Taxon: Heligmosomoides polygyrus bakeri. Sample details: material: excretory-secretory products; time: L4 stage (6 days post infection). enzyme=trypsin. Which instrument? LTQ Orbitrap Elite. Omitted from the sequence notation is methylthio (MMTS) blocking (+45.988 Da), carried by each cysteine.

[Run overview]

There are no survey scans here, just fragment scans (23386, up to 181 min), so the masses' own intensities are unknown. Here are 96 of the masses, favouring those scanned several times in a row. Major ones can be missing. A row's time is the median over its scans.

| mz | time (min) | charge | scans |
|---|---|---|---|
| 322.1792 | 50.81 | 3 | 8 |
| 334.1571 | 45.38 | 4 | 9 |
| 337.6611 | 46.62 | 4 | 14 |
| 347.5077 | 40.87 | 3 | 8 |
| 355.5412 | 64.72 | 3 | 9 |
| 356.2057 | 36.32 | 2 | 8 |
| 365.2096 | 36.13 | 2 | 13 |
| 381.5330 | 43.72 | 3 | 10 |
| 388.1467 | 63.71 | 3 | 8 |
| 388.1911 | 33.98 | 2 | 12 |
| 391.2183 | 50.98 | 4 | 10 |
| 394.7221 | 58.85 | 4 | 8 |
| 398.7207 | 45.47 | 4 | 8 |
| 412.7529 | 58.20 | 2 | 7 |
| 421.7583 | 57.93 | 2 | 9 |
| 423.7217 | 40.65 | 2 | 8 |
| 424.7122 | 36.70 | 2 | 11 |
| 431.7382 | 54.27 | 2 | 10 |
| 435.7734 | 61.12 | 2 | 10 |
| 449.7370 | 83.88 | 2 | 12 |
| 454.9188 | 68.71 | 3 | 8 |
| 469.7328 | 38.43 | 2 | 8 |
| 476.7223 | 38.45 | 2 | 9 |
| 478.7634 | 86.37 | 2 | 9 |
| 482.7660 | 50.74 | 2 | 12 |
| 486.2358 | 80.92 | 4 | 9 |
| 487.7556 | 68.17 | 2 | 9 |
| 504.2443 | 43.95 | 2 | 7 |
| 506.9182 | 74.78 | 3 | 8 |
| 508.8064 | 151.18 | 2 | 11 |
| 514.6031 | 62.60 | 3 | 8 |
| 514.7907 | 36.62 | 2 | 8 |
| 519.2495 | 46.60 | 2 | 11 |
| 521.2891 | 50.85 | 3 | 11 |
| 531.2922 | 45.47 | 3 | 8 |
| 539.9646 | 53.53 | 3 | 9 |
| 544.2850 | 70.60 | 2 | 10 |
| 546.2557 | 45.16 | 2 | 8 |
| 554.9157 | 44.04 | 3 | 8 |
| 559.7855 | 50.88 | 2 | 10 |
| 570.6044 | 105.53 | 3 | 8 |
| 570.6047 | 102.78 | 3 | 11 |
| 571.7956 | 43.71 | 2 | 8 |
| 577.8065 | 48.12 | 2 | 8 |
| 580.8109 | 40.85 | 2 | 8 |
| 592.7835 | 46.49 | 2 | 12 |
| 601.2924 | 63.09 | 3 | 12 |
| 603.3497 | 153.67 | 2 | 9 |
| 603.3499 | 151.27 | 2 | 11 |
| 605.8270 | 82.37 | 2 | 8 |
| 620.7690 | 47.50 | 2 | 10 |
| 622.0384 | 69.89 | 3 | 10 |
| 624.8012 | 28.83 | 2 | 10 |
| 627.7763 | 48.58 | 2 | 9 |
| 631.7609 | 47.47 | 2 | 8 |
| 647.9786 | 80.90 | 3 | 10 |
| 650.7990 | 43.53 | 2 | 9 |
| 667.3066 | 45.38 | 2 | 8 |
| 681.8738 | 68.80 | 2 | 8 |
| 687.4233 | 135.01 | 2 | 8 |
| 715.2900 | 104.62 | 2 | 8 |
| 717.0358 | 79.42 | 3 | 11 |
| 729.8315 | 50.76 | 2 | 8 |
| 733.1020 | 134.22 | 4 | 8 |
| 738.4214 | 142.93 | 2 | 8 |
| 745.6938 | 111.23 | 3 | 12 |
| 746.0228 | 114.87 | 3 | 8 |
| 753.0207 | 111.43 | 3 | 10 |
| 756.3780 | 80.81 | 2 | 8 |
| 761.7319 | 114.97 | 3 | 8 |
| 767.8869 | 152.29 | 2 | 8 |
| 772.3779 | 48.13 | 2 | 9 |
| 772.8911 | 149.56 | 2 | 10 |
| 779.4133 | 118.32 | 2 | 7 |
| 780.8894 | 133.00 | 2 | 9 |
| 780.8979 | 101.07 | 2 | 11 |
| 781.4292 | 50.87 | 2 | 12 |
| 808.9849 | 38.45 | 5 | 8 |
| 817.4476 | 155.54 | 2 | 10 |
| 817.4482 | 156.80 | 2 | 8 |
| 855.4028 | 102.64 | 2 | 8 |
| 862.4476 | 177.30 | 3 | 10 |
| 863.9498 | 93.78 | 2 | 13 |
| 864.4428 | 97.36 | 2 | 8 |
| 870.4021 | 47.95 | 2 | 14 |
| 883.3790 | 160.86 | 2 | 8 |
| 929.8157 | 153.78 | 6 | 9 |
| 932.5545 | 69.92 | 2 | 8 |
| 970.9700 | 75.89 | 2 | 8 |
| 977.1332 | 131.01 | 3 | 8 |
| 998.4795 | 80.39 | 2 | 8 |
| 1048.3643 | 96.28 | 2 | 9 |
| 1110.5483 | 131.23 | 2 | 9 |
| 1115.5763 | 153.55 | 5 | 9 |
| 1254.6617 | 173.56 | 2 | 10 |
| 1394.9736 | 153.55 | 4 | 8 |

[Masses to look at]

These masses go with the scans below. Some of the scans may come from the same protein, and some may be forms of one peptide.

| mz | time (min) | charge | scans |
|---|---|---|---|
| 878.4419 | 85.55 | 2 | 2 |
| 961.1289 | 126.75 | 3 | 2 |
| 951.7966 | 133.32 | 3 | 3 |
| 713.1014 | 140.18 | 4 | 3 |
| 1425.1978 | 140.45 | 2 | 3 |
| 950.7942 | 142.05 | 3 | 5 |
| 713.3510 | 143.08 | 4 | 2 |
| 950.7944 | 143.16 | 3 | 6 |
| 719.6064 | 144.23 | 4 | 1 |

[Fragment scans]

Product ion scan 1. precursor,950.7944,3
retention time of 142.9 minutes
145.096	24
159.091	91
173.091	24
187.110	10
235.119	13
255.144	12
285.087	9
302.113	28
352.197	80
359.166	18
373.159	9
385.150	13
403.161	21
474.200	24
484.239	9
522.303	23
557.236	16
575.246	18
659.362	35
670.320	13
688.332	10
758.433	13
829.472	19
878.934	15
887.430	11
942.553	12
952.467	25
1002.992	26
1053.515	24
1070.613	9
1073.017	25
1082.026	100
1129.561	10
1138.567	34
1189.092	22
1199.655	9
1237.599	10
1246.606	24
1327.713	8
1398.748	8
Ranked matches:
  TAWDTLGTTFNDEAQQ(+0.98)QLAVHGLPHV (0.90)
  TAWDTLGTTFNDEAQ(+0.98)QQLAVHGLPHV (0.05)
Protein: GLOBIN domain-containing protein (HPBE_LOCUS7986, A0A183FL83)
Fragment annotation (best match): y2 = 255.144 | y3 = 352.197 | y5 = 522.303 | y6 = 659.362 | y7 = 758.433 | y8 = 829.472 | y9 = 942.553 | y10 = 1070.613 | y11 = 1199.655 | y12 = 1327.713 | y13 = 1398.748 | y16^2 = 878.934 | y17^2 = 952.467 | y18^2 = 1002.992 | y19^2 = 1053.515 | y20^2 = 1082.026 | y21^2 = 1138.567 | y22^2 = 1189.092 | y23^2 = 1246.606 | b2 = 173.091 | b4 = 474.200 | b5 = 575.246 | b6 = 688.332 | y20-18^2 = 1073.017 | y21-18^2 = 1129.561 | y23-18^2 = 1237.599 | b5-18 = 557.236 | b6-18 = 670.320 | a2 = 145.096 | internal PH = 235.119 | internal WD = 302.113 | internal WDT-18 = 385.150 | internal WDT = 403.161 | imm. W = 159.091

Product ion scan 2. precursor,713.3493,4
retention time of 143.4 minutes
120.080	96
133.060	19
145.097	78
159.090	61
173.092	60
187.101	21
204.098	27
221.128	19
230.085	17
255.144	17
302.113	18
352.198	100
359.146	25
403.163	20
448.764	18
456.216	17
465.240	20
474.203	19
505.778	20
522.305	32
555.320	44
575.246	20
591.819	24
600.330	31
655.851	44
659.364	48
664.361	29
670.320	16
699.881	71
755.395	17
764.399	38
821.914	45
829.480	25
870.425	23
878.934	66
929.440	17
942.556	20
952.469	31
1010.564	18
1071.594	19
The same neutral mass as scan 1, at another charge and at about the same time. A modification may sit on another residue here, which would move the fragments between the two sites. The peaks in common include that scan's b5, y2, y3, y5, y6, y9, y16^2 and y17^2.
Ranked matches:
  TAWDTLGTTFNDEAQQQ(+0.98)LAVHGLPHV (0.85)
  TAWDTLGTTFNDEAQQ(+0.98)QLAVHGLPHV (0.10)
Protein: GLOBIN domain-containing protein (HPBE_LOCUS7986, A0A183FL83)
Fragment annotation (best match): y2 = 255.144 | y3 = 352.198 | y5 = 522.305 | y6 = 659.364 | y9 = 942.556 | y10 = 1071.594 | y11^2 = 600.330 | y12^2 = 664.361 | y13^2 = 699.881 | y14^2 = 764.399 | y15^2 = 821.914 | y16^2 = 878.934 | y17^2 = 952.469 | b2 = 173.092 | b4 = 474.203 | b5 = 575.246 | y11-17^2 = 591.819 | y12-17^2 = 655.851 | y14-18^2 = 755.395 | y16-17^2 = 870.425 | b6-18 = 670.320 | b9-18 = 929.440 | a2 = 145.097 | internal WD = 302.113 | internal WDT = 403.163 | imm. F = 120.080 | imm. W = 159.090

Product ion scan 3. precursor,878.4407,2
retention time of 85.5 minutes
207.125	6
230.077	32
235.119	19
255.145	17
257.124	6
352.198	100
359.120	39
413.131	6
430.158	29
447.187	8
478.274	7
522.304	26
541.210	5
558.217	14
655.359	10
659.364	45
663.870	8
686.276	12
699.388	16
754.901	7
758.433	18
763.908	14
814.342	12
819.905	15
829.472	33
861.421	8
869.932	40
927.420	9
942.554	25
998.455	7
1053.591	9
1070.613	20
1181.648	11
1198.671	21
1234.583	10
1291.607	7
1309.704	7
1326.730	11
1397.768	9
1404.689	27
Relative to scan 1, the neutral mass is about 1094.49 Da lighter. Recurring here: that scan's y2, y3, y5, y6, y7, y8, y9 and y10.
Ranked matches:
  NDEAQQQLAVHGLPHV (0.99)
Protein: GLOBIN domain-containing protein (HPBE_LOCUS7986, A0A183FL83)
Fragment annotation: y2 = 255.145 | y3 = 352.198 | y5 = 522.304 | y6 = 659.364 | y7 = 758.433 | y8 = 829.472 | y9 = 942.554 | y10 = 1070.613 | y11 = 1198.671 | y12 = 1326.730 | y12^2 = 663.870 | y13 = 1397.768 | y13^2 = 699.388 | y14^2 = 763.908 | b2 = 230.077 | b3 = 359.120 | b4 = 430.158 | b5 = 558.217 | b6 = 686.276 | b8 = 927.420 | b9 = 998.455 | b11 = 1234.583 | b12 = 1291.607 | b13 = 1404.689 | b15^2 = 819.905 | y10-17 = 1053.591 | y11-17 = 1181.648 | y12-17 = 1309.704 | y12-17^2 = 655.359 | y14-18^2 = 754.901 | b4-17 = 413.131 | precursor-17^2 = 869.932 | internal PH-28 = 207.125 | internal PH = 235.119 | internal QQ = 257.124

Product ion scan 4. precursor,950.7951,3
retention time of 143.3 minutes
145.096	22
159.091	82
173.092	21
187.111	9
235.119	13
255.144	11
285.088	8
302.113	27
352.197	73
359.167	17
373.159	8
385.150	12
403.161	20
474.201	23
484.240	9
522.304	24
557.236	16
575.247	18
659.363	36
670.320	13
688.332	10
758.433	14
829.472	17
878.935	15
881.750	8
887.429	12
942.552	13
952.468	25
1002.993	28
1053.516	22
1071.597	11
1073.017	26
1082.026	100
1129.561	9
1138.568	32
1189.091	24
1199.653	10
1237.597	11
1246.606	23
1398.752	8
The same precursor as scan 1 and at about the same time. A modification may sit on another residue here, which would move the fragments between the two sites. The peaks in common include that scan's y16^2, y17^2, y18^2, y19^2, y20^2, y21^2, y22^2 and y23^2.
Ranked matches:
  TAWDTLGTTFNDEAQQQ(+0.98)LAVHGLPHV (0.90)
  TAWDTLGTTFNDEAQQ(+0.98)QLAVHGLPHV (0.05)
Protein: GLOBIN domain-containing protein (HPBE_LOCUS7986, A0A183FL83)
Fragment annotation (best match): y2 = 255.144 | y3 = 352.197 | y5 = 522.304 | y6 = 659.363 | y7 = 758.433 | y8 = 829.472 | y9 = 942.552 | y10 = 1071.597 | y11 = 1199.653 | y13 = 1398.752 | y16^2 = 878.935 | y17^2 = 952.468 | y18^2 = 1002.993 | y19^2 = 1053.516 | y20^2 = 1082.026 | y21^2 = 1138.568 | y22^2 = 1189.091 | y23^2 = 1246.606 | b2 = 173.092 | b4 = 474.201 | b5 = 575.247 | b6 = 688.332 | y20-18^2 = 1073.017 | y21-18^2 = 1129.561 | y23-18^2 = 1237.597 | b5-18 = 557.236 | b6-18 = 670.320 | a2 = 145.096 | internal PH = 235.119 | internal WD = 302.113 | internal WDT-18 = 385.150 | internal WDT = 403.161 | imm. W = 159.091

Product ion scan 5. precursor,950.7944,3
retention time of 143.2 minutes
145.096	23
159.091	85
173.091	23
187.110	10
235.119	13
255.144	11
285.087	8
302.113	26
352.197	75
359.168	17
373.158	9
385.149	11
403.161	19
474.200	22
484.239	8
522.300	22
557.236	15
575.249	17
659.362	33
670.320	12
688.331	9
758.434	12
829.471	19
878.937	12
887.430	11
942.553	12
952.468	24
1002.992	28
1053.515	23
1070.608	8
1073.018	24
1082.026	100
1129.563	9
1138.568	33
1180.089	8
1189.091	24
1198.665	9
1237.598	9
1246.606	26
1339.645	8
Ranked matches:
  TAWDTLGTTFN(+0.98)DEAQQQLAVHGLPHV (0.45)
  TAWDTLGTTFNDEAQ(+0.98)QQLAVHGLPHV (0.45)
Protein: GLOBIN domain-containing protein (HPBE_LOCUS7986, A0A183FL83)
Fragment annotation (best match): y2 = 255.144 | y3 = 352.197 | y5 = 522.300 | y6 = 659.362 | y7 = 758.434 | y8 = 829.471 | y9 = 942.553 | y10 = 1070.608 | y11 = 1198.665 | y16^2 = 878.937 | y17^2 = 952.468 | y18^2 = 1002.992 | y19^2 = 1053.515 | y20^2 = 1082.026 | y21^2 = 1138.568 | y22^2 = 1189.091 | y23^2 = 1246.606 | y24^2 = 1339.645 | b2 = 173.091 | b3 = 359.168 | b4 = 474.200 | b5 = 575.249 | b6 = 688.331 | y20-18^2 = 1073.018 | y21-18^2 = 1129.563 | y22-18^2 = 1180.089 | y23-18^2 = 1237.598 | b5-18 = 557.236 | b6-18 = 670.320 | a2 = 145.096 | internal PH = 235.119 | internal WD = 302.113 | internal WDT-18 = 385.149 | internal WDT = 403.161 | imm. W = 159.091

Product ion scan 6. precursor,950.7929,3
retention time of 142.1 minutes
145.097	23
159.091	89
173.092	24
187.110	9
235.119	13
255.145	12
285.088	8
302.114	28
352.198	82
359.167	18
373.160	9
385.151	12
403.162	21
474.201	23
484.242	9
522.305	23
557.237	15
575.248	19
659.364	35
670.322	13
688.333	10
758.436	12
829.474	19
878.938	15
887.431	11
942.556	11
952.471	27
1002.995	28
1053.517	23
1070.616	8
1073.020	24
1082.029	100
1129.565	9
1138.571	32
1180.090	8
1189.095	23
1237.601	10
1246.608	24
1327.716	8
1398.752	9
The same precursor as scan 1. A modification may sit on another residue here, which would move the fragments between the two sites. Recurring here: that scan's y16^2, y17^2, y18^2, y19^2, y20^2, y21^2, y22^2 and y23^2.
Ranked matches:
  TAWDTLGTTFNDEAQ(+0.98)QQLAVHGLPHV (0.55)
  TAWDTLGTTFNDEAQQ(+0.98)QLAVHGLPHV (0.40)
Protein: GLOBIN domain-containing protein (HPBE_LOCUS7986, A0A183FL83)
Fragment annotation (best match): y2 = 255.145 | y3 = 352.198 | y5 = 522.305 | y6 = 659.364 | y7 = 758.436 | y8 = 829.474 | y9 = 942.556 | y10 = 1070.616 | y12 = 1327.716 | y13 = 1398.752 | y16^2 = 878.938 | y17^2 = 952.471 | y18^2 = 1002.995 | y19^2 = 1053.517 | y20^2 = 1082.029 | y21^2 = 1138.571 | y22^2 = 1189.095 | y23^2 = 1246.608 | b2 = 173.092 | b4 = 474.201 | b5 = 575.248 | b6 = 688.333 | y20-18^2 = 1073.020 | y21-18^2 = 1129.565 | y22-18^2 = 1180.090 | y23-18^2 = 1237.601 | b5-18 = 557.237 | b6-18 = 670.322 | a2 = 145.097 | internal PH = 235.119 | internal WD = 302.114 | internal WDT-18 = 385.151 | internal WDT = 403.162 | imm. W = 159.091

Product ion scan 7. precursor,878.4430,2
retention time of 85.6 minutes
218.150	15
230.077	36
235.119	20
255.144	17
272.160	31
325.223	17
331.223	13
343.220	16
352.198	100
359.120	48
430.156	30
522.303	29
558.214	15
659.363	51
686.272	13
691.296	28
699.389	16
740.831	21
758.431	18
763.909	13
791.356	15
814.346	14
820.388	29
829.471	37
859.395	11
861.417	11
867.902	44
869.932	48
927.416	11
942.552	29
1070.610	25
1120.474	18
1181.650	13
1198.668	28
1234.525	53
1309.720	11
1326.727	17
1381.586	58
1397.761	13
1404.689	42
The same precursor as scan 3 and at about the same time. The peaks in common include that scan's y8, y9, y10, y11, y12, y13, y13^2 and y14^2.
Ranked matches:
  NDEAQQQLAVHGLPHV (0.99)
Protein: GLOBIN domain-containing protein (HPBE_LOCUS7986, A0A183FL83)
Fragment annotation: y2 = 255.144 | y3 = 352.198 | y5 = 522.303 | y6 = 659.363 | y7 = 758.431 | y8 = 829.471 | y9 = 942.552 | y10 = 1070.610 | y11 = 1198.668 | y12 = 1326.727 | y13 = 1397.761 | y13^2 = 699.389 | y14^2 = 763.909 | b2 = 230.077 | b3 = 359.120 | b4 = 430.156 | b5 = 558.214 | b6 = 686.272 | b8 = 927.416 | b13 = 1404.689 | y11-17 = 1181.650 | precursor-17^2 = 869.932 | internal PH = 235.119

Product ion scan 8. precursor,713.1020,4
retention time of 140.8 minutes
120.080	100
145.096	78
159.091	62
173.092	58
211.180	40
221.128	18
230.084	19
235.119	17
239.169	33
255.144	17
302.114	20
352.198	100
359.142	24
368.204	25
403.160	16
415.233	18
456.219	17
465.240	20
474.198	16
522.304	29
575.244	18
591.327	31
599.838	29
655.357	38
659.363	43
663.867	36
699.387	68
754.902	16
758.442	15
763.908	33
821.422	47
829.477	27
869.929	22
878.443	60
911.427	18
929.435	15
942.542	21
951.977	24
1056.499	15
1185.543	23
Relative to scan 1, this peptide measures about 0.98 Da lighter. Shared peaks include scan 1's b2, b4, b5, y2, y3, y5, y6 and y9. Moved by the same mass, divided by the ion's charge: that scan's y16^2 to 878.443, y17^2 to 951.977.
Ranked matches:
  TAWDTLGTTFNDEAQQQLAVHGLPHV (0.99)
Protein: GLOBIN domain-containing protein (HPBE_LOCUS7986, A0A183FL83)
Fragment annotation: y2 = 255.144 | y3 = 352.198 | y5 = 522.304 | y6 = 659.363 | y8^2 = 415.233 | y9 = 942.542 | y11^2 = 599.838 | y12^2 = 663.867 | y13^2 = 699.387 | y14^2 = 763.908 | y15^2 = 821.422 | y16^2 = 878.443 | y17^2 = 951.977 | b2 = 173.092 | b4 = 474.198 | b5 = 575.244 | y11-17^2 = 591.327 | y12-17^2 = 655.357 | y14-18^2 = 754.902 | y16-17^2 = 869.929 | b9-18 = 929.435 | a2 = 145.096 | internal PH = 235.119 | internal WD = 302.114 | internal WDT = 403.160 | internal AQQQ = 456.219 | imm. F = 120.080 | imm. W = 159.091

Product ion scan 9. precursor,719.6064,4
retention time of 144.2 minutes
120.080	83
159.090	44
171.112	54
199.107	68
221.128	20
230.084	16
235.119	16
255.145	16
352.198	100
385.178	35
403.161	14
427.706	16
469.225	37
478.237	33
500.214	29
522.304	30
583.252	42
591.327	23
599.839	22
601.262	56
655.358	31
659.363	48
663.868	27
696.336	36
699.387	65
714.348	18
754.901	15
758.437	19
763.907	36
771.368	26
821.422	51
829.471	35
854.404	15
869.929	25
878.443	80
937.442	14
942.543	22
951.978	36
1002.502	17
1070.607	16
Compared with scan 8, this peptide measures about 26.02 Da heavier. Shared peaks include scan 8's y6, y11^2, y12^2, y13^2, y14^2, y15^2, y16^2 and y17^2. Moved by the same mass: that scan's b2 to 199.107, b4 to 500.214, b5 to 601.262.
Ranked matches:
  (+26.02)-TAWDTLGTTFNDEAQQQLAVHGLPHV (0.85)
Protein: GLOBIN domain-containing protein (HPBE_LOCUS7986, A0A183FL83)
Fragment annotation: y2 = 255.145 | y3 = 352.198 | y5 = 522.304 | y6 = 659.363 | y7 = 758.437 | y8 = 829.471 | y10 = 1070.607 | y11^2 = 599.839 | y12^2 = 663.868 | y13^2 = 699.387 | y14^2 = 763.907 | y15^2 = 821.422 | y16^2 = 878.443 | y17^2 = 951.978 | y18^2 = 1002.502 | b2 = 199.107 | b4 = 500.214 | b5 = 601.262 | b6 = 714.348 | b7 = 771.368 | y11-17^2 = 591.327 | y12-17^2 = 655.358 | y14-18^2 = 754.901 | y16-17^2 = 869.929 | b5-18 = 583.252 | b6-18 = 696.336 | b8-18 = 854.404 | a2 = 171.112 | internal PH = 235.119 | internal WDT = 403.161 | imm. F = 120.080 | imm. W = 159.090

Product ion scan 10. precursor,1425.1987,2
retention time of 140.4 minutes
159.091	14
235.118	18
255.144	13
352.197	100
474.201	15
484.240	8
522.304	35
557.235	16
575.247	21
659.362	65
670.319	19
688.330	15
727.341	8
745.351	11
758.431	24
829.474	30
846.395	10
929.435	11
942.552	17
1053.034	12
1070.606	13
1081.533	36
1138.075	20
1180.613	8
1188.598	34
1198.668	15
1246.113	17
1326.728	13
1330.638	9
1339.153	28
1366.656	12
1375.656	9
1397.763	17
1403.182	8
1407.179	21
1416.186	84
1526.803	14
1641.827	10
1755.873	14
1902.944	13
Same neutral mass as scan 8, in a different charge state and at about the same time. Recurring here: that scan's b4, b5, y2, y3, y5, y6 and y9.
Ranked matches:
  TAWDTLGTTFNDEAQQQLAVHGLPHV (0.99)
Protein: GLOBIN domain-containing protein (HPBE_LOCUS7986, A0A183FL83)
Fragment annotation: y2 = 255.144 | y3 = 352.197 | y5 = 522.304 | y6 = 659.362 | y7 = 758.431 | y8 = 829.474 | y9 = 942.552 | y10 = 1070.606 | y11 = 1198.668 | y12 = 1326.728 | y13 = 1397.763 | y14 = 1526.803 | y15 = 1641.827 | y16 = 1755.873 | y17 = 1902.944 | y20^2 = 1081.533 | y21^2 = 1138.075 | y22^2 = 1188.598 | y23^2 = 1246.113 | y24^2 = 1339.153 | b4 = 474.201 | b5 = 575.247 | b6 = 688.330 | b7 = 745.351 | b8 = 846.395 | b25^2 = 1366.656 | y24-17^2 = 1330.638 | b5-18 = 557.235 | b6-18 = 670.319 | b7-18 = 727.341 | b9-18 = 929.435 | precursor-18^2 = 1416.186 | internal PH = 235.118 | imm. W = 159.091

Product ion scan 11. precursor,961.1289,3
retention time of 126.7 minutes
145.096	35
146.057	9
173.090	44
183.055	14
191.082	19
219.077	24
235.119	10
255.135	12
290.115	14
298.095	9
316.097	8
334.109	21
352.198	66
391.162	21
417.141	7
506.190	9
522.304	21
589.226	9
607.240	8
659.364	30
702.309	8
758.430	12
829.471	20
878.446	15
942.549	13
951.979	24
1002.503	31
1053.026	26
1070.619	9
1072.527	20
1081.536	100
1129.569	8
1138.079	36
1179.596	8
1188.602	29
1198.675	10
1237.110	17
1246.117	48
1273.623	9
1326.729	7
Relative to scan 10, the neutral mass is about 31.98 Da heavier. Recurring here: that scan's y9, y10, y11, y12, y20^2, y21^2, y22^2 and y23^2. Moved by the same mass: that scan's b4 to 506.190, b5 to 607.240.
Ranked matches:
  TAW(+31.99)DTLGTTFNDEAQQQLAVHGLPHV (0.90)
Protein: GLOBIN domain-containing protein (HPBE_LOCUS7986, A0A183FL83)
Fragment annotation: y3 = 352.198 | y5 = 522.304 | y6 = 659.364 | y7 = 758.430 | y8 = 829.471 | y9 = 942.549 | y10 = 1070.619 | y11 = 1198.675 | y12 = 1326.729 | y16^2 = 878.446 | y17^2 = 951.979 | y18^2 = 1002.503 | y19^2 = 1053.026 | y20^2 = 1081.536 | y21^2 = 1138.079 | y22^2 = 1188.602 | y23^2 = 1246.117 | b3 = 391.162 | b4 = 506.190 | b5 = 607.240 | y20-18^2 = 1072.527 | y21-17^2 = 1129.569 | y22-18^2 = 1179.596 | y23-18^2 = 1237.110 | b5-18 = 589.226 | b6-18 = 702.309 | a2 = 145.096 | internal PH = 235.119 | internal AW(+31.99) = 290.115

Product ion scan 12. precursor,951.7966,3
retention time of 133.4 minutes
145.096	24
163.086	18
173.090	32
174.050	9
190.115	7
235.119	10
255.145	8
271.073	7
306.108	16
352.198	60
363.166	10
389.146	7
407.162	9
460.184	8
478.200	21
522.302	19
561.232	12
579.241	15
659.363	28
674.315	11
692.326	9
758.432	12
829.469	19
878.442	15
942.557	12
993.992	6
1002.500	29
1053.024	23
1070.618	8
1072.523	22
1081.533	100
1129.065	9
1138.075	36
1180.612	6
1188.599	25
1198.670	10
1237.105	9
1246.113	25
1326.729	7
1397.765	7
Compared with scan 10, this peptide measures about 3.99 Da heavier. The peaks in common include scan 10's y10, y11, y12, y13, y20^2, y21^2, y22^2 and y23^2. Shifted by that mass: that scan's b5 to 579.241, b6 to 692.326.
Ranked matches:
  TAW(+3.99)DTLGTTFNDEAQQQLAVHGLPHV (0.90)
Protein: GLOBIN domain-containing protein (HPBE_LOCUS7986, A0A183FL83)
Fragment annotation: y2 = 255.145 | y3 = 352.198 | y5 = 522.302 | y6 = 659.363 | y7 = 758.432 | y8 = 829.469 | y9 = 942.557 | y10 = 1070.618 | y11 = 1198.670 | y12 = 1326.729 | y13 = 1397.765 | y16^2 = 878.442 | y18^2 = 1002.500 | y19^2 = 1053.024 | y20^2 = 1081.533 | y21^2 = 1138.075 | y22^2 = 1188.599 | y23^2 = 1246.113 | b2 = 173.090 | b3 = 363.166 | b5 = 579.241 | b6 = 692.326 | y18-17^2 = 993.992 | y20-18^2 = 1072.523 | y21-18^2 = 1129.065 | y23-18^2 = 1237.105 | b4-18 = 460.184 | b5-18 = 561.232 | b6-18 = 674.315 | a2 = 145.096 | internal PH = 235.119 | internal W(+3.99)D = 306.108

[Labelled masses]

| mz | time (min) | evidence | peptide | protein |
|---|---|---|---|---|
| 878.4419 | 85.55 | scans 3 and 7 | NDEAQQQLAVHGLPHV | GLOBIN domain-containing protein (A0A183FL83) |
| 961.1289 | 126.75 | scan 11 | TAW(+31.99)DTLGTTFNDEAQQQLAVHGLPHV | GLOBIN domain-containing protein (A0A183FL83) |
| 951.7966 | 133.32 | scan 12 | TAW(+3.99)DTLGTTFNDEAQQQLAVHGLPHV | GLOBIN domain-containing protein (A0A183FL83) |
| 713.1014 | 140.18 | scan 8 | TAWDTLGTTFNDEAQQQLAVHGLPHV | GLOBIN domain-containing protein (A0A183FL83) |
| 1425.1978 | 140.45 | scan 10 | TAWDTLGTTFNDEAQQQLAVHGLPHV | GLOBIN domain-containing protein (A0A183FL83) |
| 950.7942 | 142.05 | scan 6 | TAWDTLGTTFNDEAQ(+0.98)QQLAVHGLPHV (site uncertain) | GLOBIN domain-containing protein (A0A183FL83) |
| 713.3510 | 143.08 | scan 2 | TAWDTLGTTFNDEAQQQ(+0.98)LAVHGLPHV (site uncertain) | GLOBIN domain-containing protein (A0A183FL83) |
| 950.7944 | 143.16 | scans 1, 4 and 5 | TAWDTLGTTFNDEAQQQ(+0.98)LAVHGLPHV (site uncertain) | GLOBIN domain-containing protein (A0A183FL83) |
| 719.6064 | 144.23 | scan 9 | (+26.02)-TAWDTLGTTFNDEAQQQLAVHGLPHV | GLOBIN domain-containing protein (A0A183FL83) |

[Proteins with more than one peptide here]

- Scans 1, 2, 3, 4, 5, 6, 7, 8, 9, 10, 11 and 12: 2 peptides of GLOBIN domain-containing protein (HPBE_LOCUS7986, A0A183FL83). These scans cover residues 123-148 of its 148 residues.